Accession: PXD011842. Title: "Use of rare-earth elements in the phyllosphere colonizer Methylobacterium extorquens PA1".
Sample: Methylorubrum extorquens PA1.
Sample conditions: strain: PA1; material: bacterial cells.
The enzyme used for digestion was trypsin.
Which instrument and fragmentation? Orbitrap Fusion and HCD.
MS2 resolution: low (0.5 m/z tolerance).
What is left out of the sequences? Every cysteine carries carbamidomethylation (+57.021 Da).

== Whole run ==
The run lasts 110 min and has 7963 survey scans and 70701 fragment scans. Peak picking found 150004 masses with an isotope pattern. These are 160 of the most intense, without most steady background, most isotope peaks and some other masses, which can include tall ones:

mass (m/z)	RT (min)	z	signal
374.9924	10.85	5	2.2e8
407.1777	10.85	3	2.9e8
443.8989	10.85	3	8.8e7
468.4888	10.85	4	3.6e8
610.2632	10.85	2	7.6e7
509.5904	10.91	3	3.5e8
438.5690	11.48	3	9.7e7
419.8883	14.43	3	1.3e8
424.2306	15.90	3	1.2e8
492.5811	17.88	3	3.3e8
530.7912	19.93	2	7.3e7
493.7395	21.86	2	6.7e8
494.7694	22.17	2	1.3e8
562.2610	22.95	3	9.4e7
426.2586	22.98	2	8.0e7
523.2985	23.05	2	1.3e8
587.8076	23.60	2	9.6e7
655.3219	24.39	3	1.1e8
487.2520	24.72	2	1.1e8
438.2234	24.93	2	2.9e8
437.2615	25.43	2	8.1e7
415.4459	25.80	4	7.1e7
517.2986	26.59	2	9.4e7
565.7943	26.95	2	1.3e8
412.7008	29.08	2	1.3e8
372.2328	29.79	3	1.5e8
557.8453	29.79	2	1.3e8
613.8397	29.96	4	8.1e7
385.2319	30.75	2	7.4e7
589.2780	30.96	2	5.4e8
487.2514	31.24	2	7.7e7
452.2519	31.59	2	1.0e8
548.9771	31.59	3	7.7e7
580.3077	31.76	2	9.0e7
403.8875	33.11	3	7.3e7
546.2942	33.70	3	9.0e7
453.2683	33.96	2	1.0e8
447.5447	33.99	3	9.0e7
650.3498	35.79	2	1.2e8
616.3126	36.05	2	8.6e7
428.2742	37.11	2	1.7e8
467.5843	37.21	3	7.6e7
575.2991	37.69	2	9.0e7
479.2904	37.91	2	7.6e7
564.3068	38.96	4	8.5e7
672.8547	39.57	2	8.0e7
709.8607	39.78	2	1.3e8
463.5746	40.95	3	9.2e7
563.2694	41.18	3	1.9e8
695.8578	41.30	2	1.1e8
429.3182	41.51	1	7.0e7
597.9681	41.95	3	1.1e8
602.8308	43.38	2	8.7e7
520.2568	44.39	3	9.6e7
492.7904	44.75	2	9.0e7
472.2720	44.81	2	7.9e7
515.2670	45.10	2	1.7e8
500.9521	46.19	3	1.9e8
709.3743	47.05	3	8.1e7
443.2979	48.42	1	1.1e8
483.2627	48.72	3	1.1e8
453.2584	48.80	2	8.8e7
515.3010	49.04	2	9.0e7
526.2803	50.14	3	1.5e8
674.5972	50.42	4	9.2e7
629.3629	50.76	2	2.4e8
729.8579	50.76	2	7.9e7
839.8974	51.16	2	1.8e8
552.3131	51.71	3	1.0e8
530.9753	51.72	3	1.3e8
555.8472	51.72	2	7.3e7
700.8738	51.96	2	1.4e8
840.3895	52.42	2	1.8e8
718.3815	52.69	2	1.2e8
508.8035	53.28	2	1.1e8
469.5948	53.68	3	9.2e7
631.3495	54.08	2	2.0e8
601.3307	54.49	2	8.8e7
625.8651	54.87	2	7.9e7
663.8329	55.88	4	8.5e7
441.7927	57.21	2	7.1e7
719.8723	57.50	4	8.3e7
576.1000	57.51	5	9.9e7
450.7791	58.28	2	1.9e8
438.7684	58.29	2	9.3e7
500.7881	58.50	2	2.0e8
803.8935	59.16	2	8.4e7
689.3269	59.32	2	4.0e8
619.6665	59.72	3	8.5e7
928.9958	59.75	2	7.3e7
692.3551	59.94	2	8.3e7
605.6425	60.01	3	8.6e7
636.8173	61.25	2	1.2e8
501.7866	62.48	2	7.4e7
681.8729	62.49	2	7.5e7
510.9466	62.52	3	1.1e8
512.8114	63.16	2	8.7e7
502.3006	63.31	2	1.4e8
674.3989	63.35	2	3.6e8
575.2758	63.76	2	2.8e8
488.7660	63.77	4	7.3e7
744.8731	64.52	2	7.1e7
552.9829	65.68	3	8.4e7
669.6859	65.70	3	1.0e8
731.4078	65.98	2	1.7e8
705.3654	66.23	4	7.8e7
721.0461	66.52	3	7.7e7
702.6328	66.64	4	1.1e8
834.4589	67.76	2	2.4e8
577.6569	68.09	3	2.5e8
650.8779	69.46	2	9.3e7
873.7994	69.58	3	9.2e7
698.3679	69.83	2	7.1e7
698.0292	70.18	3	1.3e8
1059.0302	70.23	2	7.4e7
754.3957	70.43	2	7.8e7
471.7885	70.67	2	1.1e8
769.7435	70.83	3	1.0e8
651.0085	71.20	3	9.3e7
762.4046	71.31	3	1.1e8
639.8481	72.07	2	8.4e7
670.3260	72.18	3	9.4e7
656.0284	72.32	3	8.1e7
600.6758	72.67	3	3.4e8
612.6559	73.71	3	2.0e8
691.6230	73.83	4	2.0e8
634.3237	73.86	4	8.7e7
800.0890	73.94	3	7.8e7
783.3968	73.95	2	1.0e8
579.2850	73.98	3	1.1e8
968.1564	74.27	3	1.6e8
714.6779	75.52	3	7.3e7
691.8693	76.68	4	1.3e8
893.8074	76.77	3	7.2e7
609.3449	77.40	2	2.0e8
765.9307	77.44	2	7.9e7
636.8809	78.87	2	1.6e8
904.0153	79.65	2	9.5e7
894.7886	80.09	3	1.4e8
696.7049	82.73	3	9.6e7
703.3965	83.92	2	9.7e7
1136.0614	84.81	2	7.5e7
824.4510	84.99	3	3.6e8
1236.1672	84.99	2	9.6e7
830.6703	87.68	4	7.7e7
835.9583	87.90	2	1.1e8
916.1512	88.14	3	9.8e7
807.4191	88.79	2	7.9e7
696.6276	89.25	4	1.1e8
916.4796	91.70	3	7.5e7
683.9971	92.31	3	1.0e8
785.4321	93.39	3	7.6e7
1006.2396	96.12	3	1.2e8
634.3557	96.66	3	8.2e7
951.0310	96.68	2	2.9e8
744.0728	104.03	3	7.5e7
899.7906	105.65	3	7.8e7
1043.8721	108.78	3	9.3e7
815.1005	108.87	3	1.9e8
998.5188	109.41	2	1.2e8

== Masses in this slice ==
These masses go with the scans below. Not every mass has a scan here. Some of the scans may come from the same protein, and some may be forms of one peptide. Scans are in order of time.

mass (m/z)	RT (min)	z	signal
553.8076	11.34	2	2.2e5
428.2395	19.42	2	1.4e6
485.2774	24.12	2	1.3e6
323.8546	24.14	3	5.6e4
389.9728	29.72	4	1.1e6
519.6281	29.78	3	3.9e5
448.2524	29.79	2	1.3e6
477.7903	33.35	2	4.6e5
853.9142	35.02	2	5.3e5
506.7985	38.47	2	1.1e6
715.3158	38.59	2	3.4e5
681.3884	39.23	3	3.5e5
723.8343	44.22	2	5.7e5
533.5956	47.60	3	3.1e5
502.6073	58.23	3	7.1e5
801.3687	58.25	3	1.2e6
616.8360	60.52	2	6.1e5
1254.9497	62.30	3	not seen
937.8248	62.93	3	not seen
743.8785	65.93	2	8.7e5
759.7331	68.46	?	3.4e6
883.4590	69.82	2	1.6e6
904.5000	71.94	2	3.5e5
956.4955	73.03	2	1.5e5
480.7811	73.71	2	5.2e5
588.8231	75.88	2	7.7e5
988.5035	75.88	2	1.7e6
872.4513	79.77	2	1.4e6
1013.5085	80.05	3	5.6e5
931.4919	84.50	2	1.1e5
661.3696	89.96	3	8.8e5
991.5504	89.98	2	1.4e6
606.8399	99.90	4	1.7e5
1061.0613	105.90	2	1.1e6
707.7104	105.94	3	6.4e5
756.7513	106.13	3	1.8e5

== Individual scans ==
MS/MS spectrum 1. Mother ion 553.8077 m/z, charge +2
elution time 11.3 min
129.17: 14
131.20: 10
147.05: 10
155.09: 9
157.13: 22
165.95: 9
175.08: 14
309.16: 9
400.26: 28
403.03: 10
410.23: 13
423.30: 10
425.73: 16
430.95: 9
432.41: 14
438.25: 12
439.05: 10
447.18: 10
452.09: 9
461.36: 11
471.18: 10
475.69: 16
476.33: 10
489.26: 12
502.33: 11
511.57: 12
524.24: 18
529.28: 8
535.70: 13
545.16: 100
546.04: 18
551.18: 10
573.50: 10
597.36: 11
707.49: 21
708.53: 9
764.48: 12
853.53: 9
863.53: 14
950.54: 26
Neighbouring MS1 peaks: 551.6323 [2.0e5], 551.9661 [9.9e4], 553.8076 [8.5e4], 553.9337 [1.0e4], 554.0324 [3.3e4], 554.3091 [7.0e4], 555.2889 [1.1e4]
Marked peaks: 175.08 is y1, 400.26 is y4, 529.28 is y5, 853.53 is y9, 950.54 is y10, 707.49 is b7, 764.48 is b8, 157.13 is y1-H2O, 129.17 is a1, 545.16 is precursor-H2O++, 708.53 is b7 isotope
Putative IDs:
1. RPPAVGEGPAR: almost certain

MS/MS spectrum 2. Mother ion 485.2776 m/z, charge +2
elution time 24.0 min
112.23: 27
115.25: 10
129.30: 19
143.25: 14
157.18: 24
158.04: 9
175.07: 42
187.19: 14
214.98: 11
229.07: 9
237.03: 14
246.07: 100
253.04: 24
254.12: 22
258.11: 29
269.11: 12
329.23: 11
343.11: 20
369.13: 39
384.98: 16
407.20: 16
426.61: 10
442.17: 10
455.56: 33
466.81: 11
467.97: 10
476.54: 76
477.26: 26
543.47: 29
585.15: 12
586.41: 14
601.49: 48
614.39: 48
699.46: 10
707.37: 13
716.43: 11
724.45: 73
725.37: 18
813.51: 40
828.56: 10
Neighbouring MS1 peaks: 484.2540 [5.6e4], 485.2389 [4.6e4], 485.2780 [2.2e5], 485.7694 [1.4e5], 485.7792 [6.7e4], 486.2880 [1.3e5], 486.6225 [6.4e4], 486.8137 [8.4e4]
Marked peaks: 175.07 is y1, 246.07 is y2, 601.49 is y5, 716.43 is y6, 813.51 is y7, 407.20 is y7++, 254.12 is b2, 369.13 is b3, 724.45 is b6, 229.07 is y2-NH3, 237.03 is b2-NH3, 707.37 is b6-NH3, 476.54 is precursor-H2O++, 725.37 is b6 isotope
Putative IDs:
1. RPDLLEAR: almost certain

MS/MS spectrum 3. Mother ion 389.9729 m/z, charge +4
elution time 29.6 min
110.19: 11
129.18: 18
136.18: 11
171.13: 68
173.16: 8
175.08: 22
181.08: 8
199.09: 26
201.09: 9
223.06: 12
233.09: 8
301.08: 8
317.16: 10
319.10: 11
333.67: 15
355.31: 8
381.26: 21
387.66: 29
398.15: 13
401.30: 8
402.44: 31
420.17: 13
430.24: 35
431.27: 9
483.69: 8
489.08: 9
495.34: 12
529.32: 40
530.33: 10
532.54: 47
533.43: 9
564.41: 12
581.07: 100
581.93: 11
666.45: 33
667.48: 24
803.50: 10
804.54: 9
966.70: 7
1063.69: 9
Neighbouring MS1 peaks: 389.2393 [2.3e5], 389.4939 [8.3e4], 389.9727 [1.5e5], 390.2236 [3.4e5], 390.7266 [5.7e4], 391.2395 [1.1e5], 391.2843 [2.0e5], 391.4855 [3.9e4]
Marked peaks: 175.08 is y1, 317.16 is y3, 430.24 is y4, 529.32 is y5, 666.45 is y6, 333.67 is y6++, 803.50 is y7, 402.44 is y7++, 966.70 is y8, 483.69 is y8++, 1063.69 is y9, 532.54 is y9++, 355.31 is y9+++, 581.07 is y10++, 387.66 is y10+++, 420.17 is y11+++, 199.09 is b2, 564.41 is b10++, 181.08 is b2-H2O, 171.13 is a2, 110.19 is immonium H, 136.18 is immonium Y, 431.27 is y4 isotope, 530.33 is y5 isotope
Putative IDs:
1. VVTPPPYHHVLAAR: almost certain

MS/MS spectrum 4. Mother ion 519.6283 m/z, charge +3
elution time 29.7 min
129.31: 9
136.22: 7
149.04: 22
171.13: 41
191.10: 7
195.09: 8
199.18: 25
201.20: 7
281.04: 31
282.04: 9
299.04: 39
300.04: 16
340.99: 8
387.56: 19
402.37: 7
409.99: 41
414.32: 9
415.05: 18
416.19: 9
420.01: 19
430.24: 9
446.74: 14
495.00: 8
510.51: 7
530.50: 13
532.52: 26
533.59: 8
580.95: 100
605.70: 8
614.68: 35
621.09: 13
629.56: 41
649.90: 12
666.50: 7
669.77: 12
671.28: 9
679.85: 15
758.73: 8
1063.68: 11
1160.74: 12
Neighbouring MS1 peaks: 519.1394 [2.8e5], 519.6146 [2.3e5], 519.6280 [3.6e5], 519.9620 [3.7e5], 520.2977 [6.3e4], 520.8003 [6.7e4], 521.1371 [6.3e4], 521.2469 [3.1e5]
Same neutral mass as scan 3, in a different charge state and at about the same time. The peaks in common include scan 3's y4, y6, y7++, y9, y9++, y10++, y10+++ and y11+++.
Marked peaks: 430.24 is y4, 666.50 is y6, 402.37 is y7++, 1063.68 is y9, 532.52 is y9++, 1160.74 is y10, 580.95 is y10++, 387.56 is y10+++, 629.56 is y11++, 420.01 is y11+++, 679.85 is y12++, 199.18 is b2, 621.09 is b11++, 299.04 is y3-H2O, 171.13 is a2, 136.22 is immonium Y
Putative IDs:
1. VVTPPPYHHVLAAR: almost certain

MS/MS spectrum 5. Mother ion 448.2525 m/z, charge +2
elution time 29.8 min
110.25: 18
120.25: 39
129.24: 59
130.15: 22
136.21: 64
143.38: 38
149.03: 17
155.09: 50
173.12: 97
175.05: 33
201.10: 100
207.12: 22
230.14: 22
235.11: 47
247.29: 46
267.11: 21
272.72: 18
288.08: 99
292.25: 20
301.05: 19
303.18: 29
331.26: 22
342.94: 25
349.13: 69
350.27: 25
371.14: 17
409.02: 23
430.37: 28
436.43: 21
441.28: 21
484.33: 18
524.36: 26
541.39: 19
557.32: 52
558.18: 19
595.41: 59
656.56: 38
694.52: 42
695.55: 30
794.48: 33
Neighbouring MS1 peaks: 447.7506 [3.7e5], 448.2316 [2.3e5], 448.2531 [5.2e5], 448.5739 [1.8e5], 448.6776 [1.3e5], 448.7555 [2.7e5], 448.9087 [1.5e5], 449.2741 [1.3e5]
Marked peaks: 175.05 is y1, 331.26 is y2, 201.10 is b2, 541.39 is y4-NH3, 173.12 is a2, 110.25 is immonium H
Putative IDs:
1. EAHRARR: about even
2. AEVFVTTK at M+1: less likely
Different peptides fit this precursor.

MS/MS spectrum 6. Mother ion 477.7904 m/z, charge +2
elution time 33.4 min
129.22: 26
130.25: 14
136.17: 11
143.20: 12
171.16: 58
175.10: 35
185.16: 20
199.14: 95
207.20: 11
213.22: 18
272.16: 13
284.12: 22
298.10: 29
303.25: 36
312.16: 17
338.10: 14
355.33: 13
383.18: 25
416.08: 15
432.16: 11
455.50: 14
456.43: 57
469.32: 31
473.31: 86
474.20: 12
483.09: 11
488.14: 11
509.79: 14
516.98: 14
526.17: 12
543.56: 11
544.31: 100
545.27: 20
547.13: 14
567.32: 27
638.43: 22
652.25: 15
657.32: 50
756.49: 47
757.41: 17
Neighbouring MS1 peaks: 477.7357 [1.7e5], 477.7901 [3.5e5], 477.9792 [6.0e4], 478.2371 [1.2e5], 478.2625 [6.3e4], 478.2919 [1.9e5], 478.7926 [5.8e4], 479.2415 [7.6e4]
Marked peaks: 175.10 is y1, 416.08 is y4, 473.31 is y5, 544.31 is y6, 657.32 is y7, 756.49 is y8, 199.14 is b2, 298.10 is b3, 312.16 is y3-NH3, 526.17 is y6-H2O, 171.16 is a2, 383.18 is a4, 474.20 is y5 isotope, 545.27 is y6 isotope, 757.41 is y8 isotope
Putative IDs:
1. VVVLAGSPGR: almost certain

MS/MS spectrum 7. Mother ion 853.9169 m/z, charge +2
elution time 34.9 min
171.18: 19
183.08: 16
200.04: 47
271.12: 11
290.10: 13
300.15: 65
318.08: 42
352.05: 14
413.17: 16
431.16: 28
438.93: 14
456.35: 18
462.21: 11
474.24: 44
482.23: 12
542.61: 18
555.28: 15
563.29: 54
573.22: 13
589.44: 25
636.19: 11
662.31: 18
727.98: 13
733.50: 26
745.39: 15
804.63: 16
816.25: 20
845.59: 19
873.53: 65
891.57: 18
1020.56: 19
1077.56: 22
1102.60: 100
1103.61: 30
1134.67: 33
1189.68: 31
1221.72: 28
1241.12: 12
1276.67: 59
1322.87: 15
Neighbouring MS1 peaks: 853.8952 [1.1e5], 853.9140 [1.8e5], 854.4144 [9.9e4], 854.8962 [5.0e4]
Marked peaks: 462.21 is y4, 563.29 is y5, 662.31 is y6, 733.50 is y7, 804.63 is y8, 891.57 is y9, 1102.60 is y11, 1189.68 is y12, 1276.67 is y13, 318.08 is b3, 431.16 is b4, 816.25 is b8, 171.18 is b2-H2O, 300.15 is b3-H2O, 413.17 is b4-H2O, 290.10 is y2 or a3, 1103.61 is y11 isotope
Putative IDs:
1. STEISSPNSAAVTTADR: almost certain

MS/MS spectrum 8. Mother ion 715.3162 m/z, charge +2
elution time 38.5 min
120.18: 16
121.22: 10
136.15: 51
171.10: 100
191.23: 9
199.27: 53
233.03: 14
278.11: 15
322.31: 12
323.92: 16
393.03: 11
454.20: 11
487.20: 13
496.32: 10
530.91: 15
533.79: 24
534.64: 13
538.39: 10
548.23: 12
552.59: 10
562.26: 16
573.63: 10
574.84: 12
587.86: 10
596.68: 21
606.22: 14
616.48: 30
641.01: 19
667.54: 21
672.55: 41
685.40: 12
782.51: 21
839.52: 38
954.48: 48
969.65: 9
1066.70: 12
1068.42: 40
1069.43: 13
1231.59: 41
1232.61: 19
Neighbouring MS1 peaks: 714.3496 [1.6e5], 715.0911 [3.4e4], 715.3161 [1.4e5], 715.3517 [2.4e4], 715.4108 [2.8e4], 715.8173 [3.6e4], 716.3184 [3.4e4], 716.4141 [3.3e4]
Marked peaks: 322.31 is y2, 538.39 is y4, 667.54 is y5, 782.51 is y6, 839.52 is y7, 954.48 is y8, 1068.42 is y9, 1231.59 is y10, 616.48 is y10++, 199.27 is b2, 171.10 is a2, 120.18 is immonium F, 136.15 is immonium Y, 1069.43 is y9 isotope, 1232.61 is y10 isotope
Putative IDs:
1. VVYNDGDESEFR: almost certain

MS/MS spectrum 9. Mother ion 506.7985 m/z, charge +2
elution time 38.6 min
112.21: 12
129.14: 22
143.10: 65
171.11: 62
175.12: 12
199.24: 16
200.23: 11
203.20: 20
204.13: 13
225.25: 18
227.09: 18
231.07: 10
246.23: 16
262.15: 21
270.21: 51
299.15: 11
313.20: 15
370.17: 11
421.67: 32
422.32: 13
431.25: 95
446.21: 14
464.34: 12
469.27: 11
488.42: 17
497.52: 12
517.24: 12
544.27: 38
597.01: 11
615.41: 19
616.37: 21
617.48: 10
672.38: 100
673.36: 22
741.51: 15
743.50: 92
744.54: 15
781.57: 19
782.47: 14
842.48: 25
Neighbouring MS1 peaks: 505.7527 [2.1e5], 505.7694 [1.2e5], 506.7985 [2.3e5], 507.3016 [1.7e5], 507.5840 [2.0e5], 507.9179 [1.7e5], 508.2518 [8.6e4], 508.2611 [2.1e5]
Marked peaks: 175.12 is y1, 246.23 is y2, 431.25 is y4, 544.27 is y5, 615.41 is y6, 672.38 is y7, 743.50 is y8, 842.48 is y9, 421.67 is y9++, 171.11 is b2, 270.21 is b3, 469.27 is b6, 143.10 is a2, 313.20 is a4, 673.36 is y7 isotope, 744.54 is y8 isotope
Putative IDs:
1. GIVAGALGQAR: almost certain

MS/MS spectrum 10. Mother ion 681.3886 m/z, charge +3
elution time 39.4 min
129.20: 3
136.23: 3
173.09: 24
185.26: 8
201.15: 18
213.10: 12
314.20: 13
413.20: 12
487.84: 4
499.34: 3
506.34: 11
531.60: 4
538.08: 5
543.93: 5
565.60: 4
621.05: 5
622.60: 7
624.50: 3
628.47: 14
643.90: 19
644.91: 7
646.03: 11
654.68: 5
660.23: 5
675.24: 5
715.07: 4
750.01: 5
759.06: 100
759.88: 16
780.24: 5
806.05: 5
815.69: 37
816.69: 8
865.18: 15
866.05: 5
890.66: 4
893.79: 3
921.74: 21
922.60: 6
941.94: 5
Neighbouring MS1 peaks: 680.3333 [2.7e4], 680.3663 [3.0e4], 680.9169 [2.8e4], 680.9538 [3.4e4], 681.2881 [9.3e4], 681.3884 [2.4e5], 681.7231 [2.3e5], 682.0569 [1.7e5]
Marked peaks: 487.84 is y8++, 531.60 is y9++, 646.03 is y11++, 759.06 is y13++, 506.34 is y13+++, 815.69 is y14++, 865.18 is y15++, 921.74 is y16++, 201.15 is b2, 314.20 is b3, 413.20 is b4, 628.47 is y5-H2O, 750.01 is y13-H2O++, 173.09 is a2
Putative IDs:
1. TVIVIPETQSAEKKETLR: highly likely

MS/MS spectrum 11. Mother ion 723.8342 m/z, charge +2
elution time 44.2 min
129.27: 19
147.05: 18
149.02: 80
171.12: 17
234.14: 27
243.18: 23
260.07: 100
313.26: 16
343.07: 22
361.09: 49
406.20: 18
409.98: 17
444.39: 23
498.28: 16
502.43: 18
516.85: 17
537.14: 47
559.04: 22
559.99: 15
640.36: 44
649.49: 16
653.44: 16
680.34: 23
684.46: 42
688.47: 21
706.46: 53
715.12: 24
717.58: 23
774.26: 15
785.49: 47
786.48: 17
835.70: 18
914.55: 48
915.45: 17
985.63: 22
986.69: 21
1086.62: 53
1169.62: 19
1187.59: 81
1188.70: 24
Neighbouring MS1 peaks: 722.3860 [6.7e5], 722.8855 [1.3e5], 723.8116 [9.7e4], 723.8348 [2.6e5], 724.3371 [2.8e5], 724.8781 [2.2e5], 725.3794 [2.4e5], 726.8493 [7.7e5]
Marked peaks: 147.05 is y1, 234.14 is y2, 406.20 is y4, 537.14 is y5, 684.46 is y6, 785.49 is y7, 914.55 is y8, 985.63 is y9, 1086.62 is y10, 1187.59 is y11, 260.07 is b2, 361.09 is b3, 129.27 is y1-H2O, 1169.62 is y11-H2O, 649.49 is y12-H2O++, 243.18 is b2-NH3, 444.39 is b4-H2O, 343.07 is b3-H2O or y6++, 715.12 is precursor-H2O++, 786.48 is y7 isotope, 915.45 is y8 isotope, 1188.70 is y11 isotope
Putative IDs:
1. MQTTAETFMATSK: almost certain

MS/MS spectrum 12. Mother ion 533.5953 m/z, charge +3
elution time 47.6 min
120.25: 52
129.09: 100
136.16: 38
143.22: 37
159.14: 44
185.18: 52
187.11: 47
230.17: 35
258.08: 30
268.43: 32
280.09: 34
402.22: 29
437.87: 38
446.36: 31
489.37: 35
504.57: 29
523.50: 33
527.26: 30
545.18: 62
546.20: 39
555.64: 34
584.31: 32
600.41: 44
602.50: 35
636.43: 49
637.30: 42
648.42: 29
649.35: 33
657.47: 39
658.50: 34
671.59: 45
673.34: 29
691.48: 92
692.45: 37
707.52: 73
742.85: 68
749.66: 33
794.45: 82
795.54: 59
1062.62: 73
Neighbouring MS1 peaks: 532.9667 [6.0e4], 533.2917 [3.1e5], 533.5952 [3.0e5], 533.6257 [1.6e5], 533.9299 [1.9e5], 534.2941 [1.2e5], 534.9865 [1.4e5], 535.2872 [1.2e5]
Marked peaks: 1062.62 is y9, 600.41 is y10++, 671.59 is y12++, 258.08 is b2, 230.17 is a2, 120.25 is immonium F, 159.14 is immonium W
Putative IDs:
1. AWAAHPTVQDFEAR: highly likely

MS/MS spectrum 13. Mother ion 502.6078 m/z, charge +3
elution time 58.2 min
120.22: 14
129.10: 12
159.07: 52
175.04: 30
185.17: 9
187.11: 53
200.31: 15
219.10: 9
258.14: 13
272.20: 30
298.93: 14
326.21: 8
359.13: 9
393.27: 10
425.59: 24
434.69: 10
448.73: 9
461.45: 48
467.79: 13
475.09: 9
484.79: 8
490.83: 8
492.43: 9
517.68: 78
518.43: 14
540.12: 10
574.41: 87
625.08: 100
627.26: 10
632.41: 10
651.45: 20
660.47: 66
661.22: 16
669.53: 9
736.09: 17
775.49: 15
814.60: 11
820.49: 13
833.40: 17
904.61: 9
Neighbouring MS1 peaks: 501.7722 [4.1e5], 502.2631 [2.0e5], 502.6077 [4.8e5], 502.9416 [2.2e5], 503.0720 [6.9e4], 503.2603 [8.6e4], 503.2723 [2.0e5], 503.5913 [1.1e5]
Marked peaks: 175.04 is y1, 425.59 is y7++, 461.45 is y8++, 517.68 is y9++, 574.41 is y10++, 625.08 is y11++, 660.47 is y12++, 187.11 is b2, 258.14 is b3, 359.13 is b4, 775.49 is y6-H2O, 159.07 is a2
Putative IDs:
1. DAATLIAGGYRLER: almost certain

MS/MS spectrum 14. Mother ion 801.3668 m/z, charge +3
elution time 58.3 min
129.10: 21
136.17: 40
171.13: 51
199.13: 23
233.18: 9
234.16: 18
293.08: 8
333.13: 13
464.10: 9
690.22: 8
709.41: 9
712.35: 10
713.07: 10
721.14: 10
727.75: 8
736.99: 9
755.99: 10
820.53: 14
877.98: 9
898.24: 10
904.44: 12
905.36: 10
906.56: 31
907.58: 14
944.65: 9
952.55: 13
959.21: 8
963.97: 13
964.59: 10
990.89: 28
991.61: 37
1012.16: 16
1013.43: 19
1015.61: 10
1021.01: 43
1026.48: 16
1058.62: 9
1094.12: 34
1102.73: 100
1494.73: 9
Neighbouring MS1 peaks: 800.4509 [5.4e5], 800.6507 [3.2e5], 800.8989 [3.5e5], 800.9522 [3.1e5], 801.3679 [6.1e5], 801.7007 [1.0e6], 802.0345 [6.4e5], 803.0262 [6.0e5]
Marked peaks: 234.16 is y2, 333.13 is y3, 721.14 is y6, 991.61 is y9, 712.35 is y12++, 755.99 is y13++, 820.53 is y14++, 877.98 is y15++, 906.56 is y16++, 963.97 is y17++, 1021.01 is y18++, 1102.73 is y19++, 199.13 is b2, 898.24 is b16++, 129.10 is y1-H2O, 1012.16 is y18-H2O++, 1026.48 is b18-H2O++, 171.13 is a2, 136.17 is immonium Y
Putative IDs:
1. VVYNDGDESEFRGVNLCDVSK: almost certain

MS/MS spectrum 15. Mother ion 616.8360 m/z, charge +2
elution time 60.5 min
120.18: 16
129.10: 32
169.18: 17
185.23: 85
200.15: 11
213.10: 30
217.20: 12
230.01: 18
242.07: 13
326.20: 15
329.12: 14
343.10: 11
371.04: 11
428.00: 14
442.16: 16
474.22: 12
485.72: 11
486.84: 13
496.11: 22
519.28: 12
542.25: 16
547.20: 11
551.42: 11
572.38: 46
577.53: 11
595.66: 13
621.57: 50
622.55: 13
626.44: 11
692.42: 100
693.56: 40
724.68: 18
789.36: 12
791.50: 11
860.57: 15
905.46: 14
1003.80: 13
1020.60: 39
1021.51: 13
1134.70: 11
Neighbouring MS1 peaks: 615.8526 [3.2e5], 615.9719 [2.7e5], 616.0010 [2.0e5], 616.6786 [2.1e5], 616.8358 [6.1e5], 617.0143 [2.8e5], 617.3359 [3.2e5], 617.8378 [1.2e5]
Marked peaks: 474.22 is y4, 621.57 is y5, 692.42 is y6, 791.50 is y7, 905.46 is y8, 1020.60 is y9, 213.10 is b2, 442.16 is b4, 185.23 is a2, 120.18 is immonium F, 622.55 is y5 isotope, 693.56 is y6 isotope, 1021.51 is y9 isotope
Putative IDs:
1. VIDNVAFGLER: almost certain

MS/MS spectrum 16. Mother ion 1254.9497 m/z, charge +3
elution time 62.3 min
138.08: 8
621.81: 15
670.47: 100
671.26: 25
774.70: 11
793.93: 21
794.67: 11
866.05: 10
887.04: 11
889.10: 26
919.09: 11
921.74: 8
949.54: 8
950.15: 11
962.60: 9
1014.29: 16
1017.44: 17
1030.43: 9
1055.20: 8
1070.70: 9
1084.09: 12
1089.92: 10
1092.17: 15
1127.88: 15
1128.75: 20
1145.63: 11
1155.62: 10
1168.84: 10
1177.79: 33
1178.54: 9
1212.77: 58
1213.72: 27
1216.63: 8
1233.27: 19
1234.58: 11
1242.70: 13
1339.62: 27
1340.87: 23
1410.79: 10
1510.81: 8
Marked peaks: 1017.44 is y9, 1145.63 is y11, 1242.70 is y12, 621.81 is y12++, 1339.62 is y13, 670.47 is y13++, 1410.79 is y14, 889.10 is b16++, 1092.17 is b19++, 1127.88 is b20++, 1212.77 is b22++, 1155.62 is y22-H2O++
Putative IDs:
1. VITHENRPATSDNPEDYQDAVAPPGAPFQALATNR: about even

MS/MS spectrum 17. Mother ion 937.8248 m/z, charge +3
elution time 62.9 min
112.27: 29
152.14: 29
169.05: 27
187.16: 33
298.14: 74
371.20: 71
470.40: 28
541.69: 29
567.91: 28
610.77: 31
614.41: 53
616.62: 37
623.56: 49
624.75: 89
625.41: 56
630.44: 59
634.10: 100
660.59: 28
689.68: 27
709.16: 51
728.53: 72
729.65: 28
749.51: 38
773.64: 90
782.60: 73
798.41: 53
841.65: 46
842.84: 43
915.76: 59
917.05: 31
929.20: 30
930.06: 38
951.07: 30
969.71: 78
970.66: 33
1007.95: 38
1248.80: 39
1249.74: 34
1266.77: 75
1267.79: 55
Marked peaks: 371.20 is y3, 470.40 is y4, 614.41 is y6, 728.53 is y7, 841.65 is y8, 969.71 is y10, 541.69 is y11++, 1266.77 is y13, 634.10 is y13++, 782.60 is y16++, 1007.95 is y21++, 630.44 is b5, 798.41 is b7, 1248.80 is b12, 709.16 is b14++, 773.64 is b15++, 689.68 is y14-H2O++, 729.65 is y7 isotope, 970.66 is y10 isotope, 1249.74 is b12 isotope, 1267.79 is y13 isotope
Putative IDs:
1. MDQVRPAPPGQAPAEPSLGALNGSVPVR: highly likely

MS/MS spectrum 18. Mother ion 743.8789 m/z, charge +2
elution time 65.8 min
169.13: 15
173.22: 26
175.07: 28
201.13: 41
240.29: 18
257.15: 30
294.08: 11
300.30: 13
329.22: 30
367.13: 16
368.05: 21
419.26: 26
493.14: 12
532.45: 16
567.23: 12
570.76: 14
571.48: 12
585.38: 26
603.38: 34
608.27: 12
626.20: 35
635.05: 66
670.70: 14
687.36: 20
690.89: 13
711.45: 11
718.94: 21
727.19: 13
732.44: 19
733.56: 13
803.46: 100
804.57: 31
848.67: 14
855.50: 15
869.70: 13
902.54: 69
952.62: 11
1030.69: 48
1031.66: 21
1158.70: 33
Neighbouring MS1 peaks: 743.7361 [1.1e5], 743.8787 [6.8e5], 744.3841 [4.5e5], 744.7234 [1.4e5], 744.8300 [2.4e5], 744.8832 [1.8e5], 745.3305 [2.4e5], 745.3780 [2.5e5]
Marked peaks: 175.07 is y1, 419.26 is y3, 532.45 is y4, 603.38 is y5, 732.44 is y6, 803.46 is y7, 902.54 is y8, 1030.69 is y9, 1158.70 is y10, 201.13 is b2, 329.22 is b3, 585.38 is b5, 635.05 is y11-H2O++, 567.23 is b5-H2O, 173.22 is a2, 804.57 is y7 isotope, 1031.66 is y9 isotope
Putative IDs:
1. SIQQQVAEAIEDR: almost certain

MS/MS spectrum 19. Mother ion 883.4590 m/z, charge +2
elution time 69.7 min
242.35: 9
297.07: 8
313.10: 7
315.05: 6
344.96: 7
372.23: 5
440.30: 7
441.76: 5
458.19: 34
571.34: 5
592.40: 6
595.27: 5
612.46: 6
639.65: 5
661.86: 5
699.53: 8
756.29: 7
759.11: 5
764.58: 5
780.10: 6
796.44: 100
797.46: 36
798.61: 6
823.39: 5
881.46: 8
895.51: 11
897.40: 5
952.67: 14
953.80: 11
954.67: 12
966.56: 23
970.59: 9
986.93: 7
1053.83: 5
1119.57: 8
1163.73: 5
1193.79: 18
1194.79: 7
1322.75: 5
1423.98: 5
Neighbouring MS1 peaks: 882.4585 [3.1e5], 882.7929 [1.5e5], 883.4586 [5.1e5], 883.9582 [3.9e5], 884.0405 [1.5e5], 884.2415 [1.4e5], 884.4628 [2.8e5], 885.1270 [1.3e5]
Marked peaks: 458.19 is y4, 571.34 is y5, 699.53 is y7, 796.44 is y8, 895.51 is y9, 966.56 is y10, 1193.79 is y13, 1322.75 is y14, 661.86 is y14++, 970.59 is b11, 440.30 is y4-H2O, 1119.57 is y12-NH3, 612.46 is b7-H2O, 952.67 is b11-H2O, 315.05 is a4, 797.46 is y8 isotope, 953.80 is b11-H2O isotope, 1194.79 is y13 isotope
Putative IDs:
1. GDGLTEGGLAVPGALPGER: almost certain

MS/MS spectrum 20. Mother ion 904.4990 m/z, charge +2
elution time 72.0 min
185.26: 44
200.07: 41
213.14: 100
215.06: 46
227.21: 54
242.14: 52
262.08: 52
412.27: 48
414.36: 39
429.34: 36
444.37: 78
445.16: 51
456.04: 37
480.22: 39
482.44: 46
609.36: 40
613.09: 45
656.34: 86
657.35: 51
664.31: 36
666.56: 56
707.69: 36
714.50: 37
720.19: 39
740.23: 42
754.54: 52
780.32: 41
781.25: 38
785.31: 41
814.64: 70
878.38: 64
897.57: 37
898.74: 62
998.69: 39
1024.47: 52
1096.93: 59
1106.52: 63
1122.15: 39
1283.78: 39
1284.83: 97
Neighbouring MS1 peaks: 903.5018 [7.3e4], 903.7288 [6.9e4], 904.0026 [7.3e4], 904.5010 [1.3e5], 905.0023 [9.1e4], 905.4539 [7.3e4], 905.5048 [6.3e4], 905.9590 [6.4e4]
Marked peaks: 444.37 is y4, 656.34 is y6, 897.57 is y8, 998.69 is y9, 1283.78 is y12, 213.14 is b2, 412.27 is b4, 1024.47 is b10, 185.26 is a2
Putative IDs:
1. LVAQIGDLTIQPDTPAR: almost certain

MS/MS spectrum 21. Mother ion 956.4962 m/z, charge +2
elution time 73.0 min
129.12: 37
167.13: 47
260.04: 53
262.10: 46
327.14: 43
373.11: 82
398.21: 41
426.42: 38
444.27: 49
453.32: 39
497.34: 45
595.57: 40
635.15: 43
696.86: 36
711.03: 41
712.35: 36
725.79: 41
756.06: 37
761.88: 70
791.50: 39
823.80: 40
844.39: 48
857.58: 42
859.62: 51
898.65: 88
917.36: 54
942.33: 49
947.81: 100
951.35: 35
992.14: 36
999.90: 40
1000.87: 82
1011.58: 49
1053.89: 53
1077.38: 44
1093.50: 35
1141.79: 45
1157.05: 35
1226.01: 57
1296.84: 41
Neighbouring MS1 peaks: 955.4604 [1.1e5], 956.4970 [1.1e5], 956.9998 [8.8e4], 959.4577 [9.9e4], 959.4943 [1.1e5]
Marked peaks: 262.10 is y2, 898.65 is y8, 1011.58 is y9, 260.04 is b2, 373.11 is b3, 444.27 is b4, 947.81 is precursor-H2O++
Putative IDs:
1. QMIAQDTLITTSYIASR: almost certain

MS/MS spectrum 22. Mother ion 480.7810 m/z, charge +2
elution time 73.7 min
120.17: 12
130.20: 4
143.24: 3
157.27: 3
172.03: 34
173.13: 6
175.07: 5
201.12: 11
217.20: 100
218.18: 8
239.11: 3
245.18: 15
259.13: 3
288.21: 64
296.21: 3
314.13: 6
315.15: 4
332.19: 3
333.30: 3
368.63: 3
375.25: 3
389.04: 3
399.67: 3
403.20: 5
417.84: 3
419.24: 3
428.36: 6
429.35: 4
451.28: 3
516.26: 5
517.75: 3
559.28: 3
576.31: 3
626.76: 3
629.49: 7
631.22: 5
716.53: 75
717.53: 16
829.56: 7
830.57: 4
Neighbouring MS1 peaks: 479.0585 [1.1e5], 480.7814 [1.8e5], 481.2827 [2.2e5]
Marked peaks: 175.07 is y1, 288.21 is y2, 403.20 is y3, 516.26 is y4, 629.49 is y5, 716.53 is y6, 829.56 is y7, 245.18 is b2, 332.19 is b3, 314.13 is b3-H2O, 217.20 is a2, 717.53 is y6 isotope, 830.57 is y7 isotope
Putative IDs:
1. MISLLDIR: almost certain

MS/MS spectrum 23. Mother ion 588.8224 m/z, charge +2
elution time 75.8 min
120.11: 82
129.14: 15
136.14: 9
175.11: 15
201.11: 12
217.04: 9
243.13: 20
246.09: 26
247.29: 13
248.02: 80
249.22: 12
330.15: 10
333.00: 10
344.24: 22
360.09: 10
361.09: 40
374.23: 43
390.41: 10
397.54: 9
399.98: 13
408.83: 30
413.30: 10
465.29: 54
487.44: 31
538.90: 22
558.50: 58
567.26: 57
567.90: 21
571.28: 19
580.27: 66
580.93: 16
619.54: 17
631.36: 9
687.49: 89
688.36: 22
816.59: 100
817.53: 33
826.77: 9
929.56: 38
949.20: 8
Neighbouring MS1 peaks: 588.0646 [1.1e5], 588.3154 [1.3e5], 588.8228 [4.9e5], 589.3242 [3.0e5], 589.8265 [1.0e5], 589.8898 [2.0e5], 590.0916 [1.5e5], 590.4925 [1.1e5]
Marked peaks: 175.11 is y1, 246.09 is y2, 374.23 is y3, 487.44 is y4, 687.49 is y6, 816.59 is y7, 408.83 is y7++, 361.09 is b3, 120.11 is a1, 333.00 is a3, 344.24 is b3-NH3 or y6++, 580.27 is precursor-H2O++, 688.36 is y6 isotope, 817.53 is y7 isotope
Putative IDs:
1. M[+15.9949]VNELSLKAR: almost certain

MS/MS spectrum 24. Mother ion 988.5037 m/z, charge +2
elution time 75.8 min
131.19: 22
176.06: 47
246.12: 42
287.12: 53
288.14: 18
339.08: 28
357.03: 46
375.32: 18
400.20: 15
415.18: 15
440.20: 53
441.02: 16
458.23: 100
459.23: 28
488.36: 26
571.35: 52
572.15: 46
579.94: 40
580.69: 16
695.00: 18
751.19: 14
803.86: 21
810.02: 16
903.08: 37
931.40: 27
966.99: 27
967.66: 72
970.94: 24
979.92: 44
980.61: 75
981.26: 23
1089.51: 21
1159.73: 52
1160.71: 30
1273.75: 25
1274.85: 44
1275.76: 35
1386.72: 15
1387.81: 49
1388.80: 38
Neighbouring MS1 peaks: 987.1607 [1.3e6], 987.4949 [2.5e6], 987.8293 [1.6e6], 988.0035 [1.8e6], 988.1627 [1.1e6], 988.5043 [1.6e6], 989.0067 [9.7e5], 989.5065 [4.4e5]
Marked peaks: -
Putative IDs: unknown

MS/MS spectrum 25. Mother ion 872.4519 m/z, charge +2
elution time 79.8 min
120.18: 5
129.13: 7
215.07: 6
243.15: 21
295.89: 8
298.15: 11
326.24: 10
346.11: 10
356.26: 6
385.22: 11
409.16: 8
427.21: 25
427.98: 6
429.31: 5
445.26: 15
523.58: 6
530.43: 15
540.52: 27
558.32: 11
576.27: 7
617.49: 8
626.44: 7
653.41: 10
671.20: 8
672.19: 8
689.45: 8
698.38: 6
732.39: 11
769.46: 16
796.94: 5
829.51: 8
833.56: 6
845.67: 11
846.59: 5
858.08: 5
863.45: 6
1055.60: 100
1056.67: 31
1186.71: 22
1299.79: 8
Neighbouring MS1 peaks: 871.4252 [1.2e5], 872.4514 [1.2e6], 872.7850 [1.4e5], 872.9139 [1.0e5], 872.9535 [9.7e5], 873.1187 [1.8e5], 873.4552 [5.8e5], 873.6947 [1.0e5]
Marked peaks: 617.49 is y6, 732.39 is y7, 845.67 is y8, 1055.60 is y10, 1186.71 is y11, 1299.79 is y12, 243.15 is b2, 445.26 is b4, 558.32 is b5, 689.45 is b6, 326.24 is b3-H2O, 427.21 is b4-H2O, 769.46 is b7-NH3, 530.43 is a5, 863.45 is precursor-H2O++, 846.59 is y8 isotope, 1056.67 is y10 isotope
Putative IDs:
1. IETTLMPLLDAQGEGR: highly likely

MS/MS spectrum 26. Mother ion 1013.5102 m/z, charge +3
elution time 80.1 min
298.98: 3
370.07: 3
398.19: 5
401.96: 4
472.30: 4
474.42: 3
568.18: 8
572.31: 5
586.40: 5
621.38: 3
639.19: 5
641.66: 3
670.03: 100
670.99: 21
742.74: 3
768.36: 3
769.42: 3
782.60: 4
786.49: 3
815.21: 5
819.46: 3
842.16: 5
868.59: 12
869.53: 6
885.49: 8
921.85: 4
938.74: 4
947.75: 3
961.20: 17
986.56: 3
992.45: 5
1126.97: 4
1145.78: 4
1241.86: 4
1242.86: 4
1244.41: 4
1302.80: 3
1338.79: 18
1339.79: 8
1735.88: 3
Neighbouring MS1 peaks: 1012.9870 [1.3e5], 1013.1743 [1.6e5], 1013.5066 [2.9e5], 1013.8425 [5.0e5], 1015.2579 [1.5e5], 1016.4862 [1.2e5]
Marked peaks: -
Putative IDs: unidentified

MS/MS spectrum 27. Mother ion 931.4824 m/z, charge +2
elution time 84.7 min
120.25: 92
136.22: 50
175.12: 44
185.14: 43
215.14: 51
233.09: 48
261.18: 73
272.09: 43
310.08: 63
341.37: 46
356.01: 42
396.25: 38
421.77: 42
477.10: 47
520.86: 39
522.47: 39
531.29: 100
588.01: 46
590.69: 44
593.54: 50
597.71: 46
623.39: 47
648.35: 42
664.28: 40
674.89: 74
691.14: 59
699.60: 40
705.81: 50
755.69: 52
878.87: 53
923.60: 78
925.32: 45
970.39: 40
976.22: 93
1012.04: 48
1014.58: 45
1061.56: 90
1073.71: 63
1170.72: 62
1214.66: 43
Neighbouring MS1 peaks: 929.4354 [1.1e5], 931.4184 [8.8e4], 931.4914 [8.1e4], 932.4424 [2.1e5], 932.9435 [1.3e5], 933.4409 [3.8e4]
Marked peaks: -
Putative IDs: no peptide assigned

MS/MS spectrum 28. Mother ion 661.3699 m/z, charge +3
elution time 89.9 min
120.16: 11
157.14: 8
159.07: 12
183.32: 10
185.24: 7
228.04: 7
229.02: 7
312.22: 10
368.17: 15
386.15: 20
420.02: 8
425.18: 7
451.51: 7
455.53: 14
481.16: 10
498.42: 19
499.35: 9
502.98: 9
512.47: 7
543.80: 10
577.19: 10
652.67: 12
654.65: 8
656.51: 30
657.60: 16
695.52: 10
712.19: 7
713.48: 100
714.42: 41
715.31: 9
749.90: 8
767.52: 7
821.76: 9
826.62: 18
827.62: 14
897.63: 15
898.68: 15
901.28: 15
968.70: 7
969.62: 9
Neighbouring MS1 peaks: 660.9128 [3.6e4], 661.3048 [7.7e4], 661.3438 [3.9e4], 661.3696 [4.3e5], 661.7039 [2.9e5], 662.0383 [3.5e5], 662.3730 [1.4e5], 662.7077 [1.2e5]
Marked peaks: 498.42 is y4, 656.51 is y6, 713.48 is y7, 826.62 is y8, 897.63 is y9, 968.70 is y10, 159.07 is b2, 451.51 is b10++, 157.14 is y1-H2O, 695.52 is y7-H2O, 386.15 is b5-H2O, 657.60 is y6 isotope, 714.42 is y7 isotope
Putative IDs:
1. SASSAVSPDVLAAIGGTPLIR: highly likely

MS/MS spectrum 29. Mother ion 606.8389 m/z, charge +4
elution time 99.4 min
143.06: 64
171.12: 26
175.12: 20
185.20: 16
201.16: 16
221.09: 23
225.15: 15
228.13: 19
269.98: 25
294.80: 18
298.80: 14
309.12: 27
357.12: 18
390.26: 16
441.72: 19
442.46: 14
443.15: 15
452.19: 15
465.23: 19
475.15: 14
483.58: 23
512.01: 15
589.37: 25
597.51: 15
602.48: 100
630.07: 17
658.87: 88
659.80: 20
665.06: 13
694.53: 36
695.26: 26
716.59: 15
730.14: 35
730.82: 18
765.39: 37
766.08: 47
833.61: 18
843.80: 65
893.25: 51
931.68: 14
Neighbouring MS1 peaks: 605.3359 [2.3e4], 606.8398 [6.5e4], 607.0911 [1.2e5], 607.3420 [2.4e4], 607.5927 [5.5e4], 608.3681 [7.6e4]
Marked peaks: 175.12 is y1, 931.68 is y8, 658.87 is y12++, 694.53 is y13++, 730.14 is y14++, 765.39 is y15++, 843.80 is y17++, 893.25 is y18++, 171.12 is b2, 228.13 is b3, 357.12 is b4, 452.19 is b5-H2O, 143.06 is a2
Putative IDs:
1. GLGEIGIVGVAAAISNAVYHATGKR: almost certain

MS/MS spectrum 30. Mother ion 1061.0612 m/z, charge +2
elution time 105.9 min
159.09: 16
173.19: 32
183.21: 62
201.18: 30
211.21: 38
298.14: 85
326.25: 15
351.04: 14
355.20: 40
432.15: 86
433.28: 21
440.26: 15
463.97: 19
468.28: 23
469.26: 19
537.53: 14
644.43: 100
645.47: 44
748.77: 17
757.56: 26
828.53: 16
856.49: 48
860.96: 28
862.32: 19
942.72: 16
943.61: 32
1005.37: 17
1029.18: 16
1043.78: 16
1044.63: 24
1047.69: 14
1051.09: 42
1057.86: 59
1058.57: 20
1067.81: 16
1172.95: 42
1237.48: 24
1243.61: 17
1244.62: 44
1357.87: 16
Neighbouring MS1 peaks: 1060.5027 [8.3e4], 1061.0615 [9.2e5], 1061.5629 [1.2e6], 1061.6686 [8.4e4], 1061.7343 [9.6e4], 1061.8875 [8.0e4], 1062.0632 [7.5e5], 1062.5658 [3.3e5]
Marked peaks: 432.15 is y3, 644.43 is y5, 757.56 is y6, 828.53 is y7, 942.72 is y9, 1043.78 is y10, 1172.95 is y11, 1243.61 is y12, 201.18 is b2, 298.14 is b3, 183.21 is b2-H2O, 173.19 is a2, 159.09 is immonium W, 433.28 is y3 isotope, 645.47 is y5 isotope
Putative IDs:
1. SLPIPAWLAETGGALPDWRA: almost certain

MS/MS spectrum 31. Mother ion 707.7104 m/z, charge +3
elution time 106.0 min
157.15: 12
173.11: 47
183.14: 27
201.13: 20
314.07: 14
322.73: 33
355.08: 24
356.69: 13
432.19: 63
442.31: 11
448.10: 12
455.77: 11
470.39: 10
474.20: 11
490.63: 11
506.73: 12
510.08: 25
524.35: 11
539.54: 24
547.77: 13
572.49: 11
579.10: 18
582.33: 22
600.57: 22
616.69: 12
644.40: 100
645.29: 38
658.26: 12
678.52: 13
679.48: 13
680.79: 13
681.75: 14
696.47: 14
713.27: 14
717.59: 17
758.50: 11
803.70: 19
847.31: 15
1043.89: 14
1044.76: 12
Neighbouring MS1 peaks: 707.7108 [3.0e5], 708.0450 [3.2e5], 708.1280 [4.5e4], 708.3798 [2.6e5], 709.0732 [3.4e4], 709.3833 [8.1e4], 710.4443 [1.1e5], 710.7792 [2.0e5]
Same neutral mass as scan 30, at another charge and at about the same time. Recurring here: scan 30's b2, y3 and y5.
Marked peaks: 432.19 is y3, 644.40 is y5, 322.73 is y5++, 201.13 is b2, 183.14 is b2-H2O, 173.11 is a2, 645.29 is y5 isotope
Putative IDs:
1. SLPIPAWLAETGGALPDWRA: highly likely

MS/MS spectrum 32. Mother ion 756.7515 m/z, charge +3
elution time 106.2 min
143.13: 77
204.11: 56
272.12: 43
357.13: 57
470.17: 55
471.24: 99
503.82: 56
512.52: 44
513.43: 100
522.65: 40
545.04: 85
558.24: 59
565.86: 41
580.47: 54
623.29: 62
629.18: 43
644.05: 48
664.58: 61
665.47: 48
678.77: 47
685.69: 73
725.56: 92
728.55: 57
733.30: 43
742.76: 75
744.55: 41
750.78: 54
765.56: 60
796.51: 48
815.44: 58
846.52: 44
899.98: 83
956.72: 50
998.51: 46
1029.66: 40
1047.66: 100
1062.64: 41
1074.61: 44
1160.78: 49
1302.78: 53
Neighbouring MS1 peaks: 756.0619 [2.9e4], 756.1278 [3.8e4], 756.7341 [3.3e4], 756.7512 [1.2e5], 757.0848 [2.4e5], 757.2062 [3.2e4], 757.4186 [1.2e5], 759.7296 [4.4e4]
Relative to scan 29, the neutral mass is about 156.09 Da lighter. The peaks in common include that scan's b4. Moved by the same mass, divided by the ion's charge: scan 29's y17++ to 765.56 (y16++ here), y18++ to 815.44 (y17++ here).
Marked peaks: 204.11 is y2, 513.43 is y5, 846.52 is y8, 1047.66 is y10, 1160.78 is y11, 1302.78 is y13, 765.56 is y16++, 815.44 is y17++, 899.98 is y19++, 956.72 is y20++, 357.13 is b4, 470.17 is b5, 796.51 is b9, 143.13 is a2
Putative IDs:
1. GLGEIGIVGVAAAISNAVYHATGK: highly likely

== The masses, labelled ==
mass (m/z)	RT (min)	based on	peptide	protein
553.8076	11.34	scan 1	RPPAVGEGPAR	rumA
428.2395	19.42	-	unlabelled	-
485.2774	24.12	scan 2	RPDLLEAR	Crp/Fnr family transcriptional regulator (A0A1S1P0Y5)
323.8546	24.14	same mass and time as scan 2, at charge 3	RPDLLEAR	Crp/Fnr family transcriptional regulator (A0A1S1P0Y5)
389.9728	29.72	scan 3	VVTPPPYHHVLAAR	Crp/Fnr family transcriptional regulator (A0A1S1P0Y5)
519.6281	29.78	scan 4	VVTPPPYHHVLAAR	Crp/Fnr family transcriptional regulator (A0A1S1P0Y5)
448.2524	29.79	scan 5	EAHRARR (uncertain)	Amidase (A0A2N9AX08), if the peptide is right
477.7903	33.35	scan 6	VVVLAGSPGR	ABC transporter (A0A1S1P4S8)
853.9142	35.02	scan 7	STEISSPNSAAVTTADR	Capsule biosynthesis protein (A0A1S1NV89)
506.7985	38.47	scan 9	GIVAGALGQAR	rumA
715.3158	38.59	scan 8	VVYNDGDESEFR	Argininosuccinate lyase (A0AAX3WIJ0)
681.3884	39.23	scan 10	TVIVIPETQSAEKKETLR	Cysteine synthase A (A0AAX3WJ01)
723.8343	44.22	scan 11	MQTTAETFMATSK	Uncharacterized protein (A0A1S1NVU5)
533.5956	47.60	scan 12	AWAAHPTVQDFEAR	Amidase (A0A2N9AX08)
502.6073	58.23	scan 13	DAATLIAGGYRLER	rumA
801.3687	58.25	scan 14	VVYNDGDESEFRGVNLCDVSK	Argininosuccinate lyase (A0AAX3WIJ0)
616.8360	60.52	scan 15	VIDNVAFGLER	ABC transporter (A0A1S1P4S8)
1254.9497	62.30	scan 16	VITHENRPATSDNPEDYQDAVAPPGAPFQALATNR (uncertain)	Xanthine dehydrogenase family protein molybdopterin-binding subunit (A0AAX3WJ25), if the peptide is right
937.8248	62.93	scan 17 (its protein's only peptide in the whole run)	MDQVRPAPPGQAPAEPSLGALNGSVPVR	mntH (rests on one peptide)
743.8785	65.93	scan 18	SIQQQVAEAIEDR	Uncharacterized protein (A0A1S1NVU5)
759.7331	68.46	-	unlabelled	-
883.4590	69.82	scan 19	GDGLTEGGLAVPGALPGER	rumA
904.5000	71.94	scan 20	LVAQIGDLTIQPDTPAR	flgI
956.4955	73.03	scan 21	QMIAQDTLITTSYIASR	Capsule biosynthesis protein (A0A1S1NV89)
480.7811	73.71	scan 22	MISLLDIR	Amidase (A0A2N9AX08)
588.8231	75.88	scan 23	M[+15.9949]VNELSLKAR	Capsule biosynthesis protein (A0A1S1NV89)
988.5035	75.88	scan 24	unlabelled	-
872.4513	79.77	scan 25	IETTLMPLLDAQGEGR	rumA
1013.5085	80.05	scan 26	unlabelled	-
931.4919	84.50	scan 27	unlabelled	-
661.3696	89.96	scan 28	SASSAVSPDVLAAIGGTPLIR	Cysteine synthase A (A0AAX3WJ01)
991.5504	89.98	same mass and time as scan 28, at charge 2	SASSAVSPDVLAAIGGTPLIR	Cysteine synthase A (A0AAX3WJ01)
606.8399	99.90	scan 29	GLGEIGIVGVAAAISNAVYHATGKR	Xanthine dehydrogenase family protein molybdopterin-binding subunit (A0AAX3WJ25)
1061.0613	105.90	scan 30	SLPIPAWLAETGGALPDWRA	Cysteine synthase A (A0AAX3WJ01)
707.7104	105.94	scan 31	SLPIPAWLAETGGALPDWRA	Cysteine synthase A (A0AAX3WJ01)
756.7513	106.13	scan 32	GLGEIGIVGVAAAISNAVYHATGK	Xanthine dehydrogenase family protein molybdopterin-binding subunit (A0AAX3WJ25)

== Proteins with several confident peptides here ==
- Scans 1, 9, 13, 19 and 25: 5 peptides of 23S rRNA (Uracil-5-)-methyltransferase (rumA, A0A2N9AK84, Methylorubrum extorquens). These scans cover residues 22-40, 92-118, 230-240 and 384-397 of its 431 residues.
- Scans 2, 3 and 4: 2 peptides of Crp/Fnr family transcriptional regulator (BK022_19890, A0A1S1P0Y5, Methylorubrum extorquens). These scans cover residues 173-186 and 218-225 of its 234 residues.
- Scans 6 and 15: 2 peptides of ABC transporter (BK022_17900, A0A1S1P4S8, Methylorubrum extorquens). These scans cover residues 94-104 and 206-215 of its 233 residues.
- Scans 7, 21 and 23: 3 peptides of Capsule biosynthesis protein (BK022_25210, A0A1S1NV89, Methylorubrum extorquens). These scans cover residues 2-18, 114-130 and 211-220 of its 414 residues.
- Scans 8 and 14: 2 peptides of Argininosuccinate lyase (KEC54_03350, A0AAX3WIJ0, Methylorubrum extorquens). These scans cover residues 85-105 of its 122 residues.
- Scans 10, 28, 30 and 31: 3 peptides of Cysteine synthase A (KEC54_08120, A0AAX3WJ01, Methylorubrum extorquens). These scans cover residues 2-22, 94-111 and 329-348 of its 348 residues.
- Scans 11 and 18: 2 peptides of Uncharacterized protein (BK022_23545, A0A1S1NVU5, Methylorubrum extorquens). These scans cover residues 1-26 of its 65 residues.
- Scans 12 and 22: 2 peptides of Amidase (TK0001_5289, A0A2N9AX08, Methylorubrum extorquens). These scans cover residues 3-10 and 271-284 of its 413 residues. Scan 5 may belong here too.
- Scans 29 and 32: 2 peptides of Xanthine dehydrogenase family protein molybdopterin-binding subunit (KEC54_04175, A0AAX3WJ25, Methylorubrum extorquens). These scans cover residues 714-738 of its 753 residues. Scan 16 may belong here too.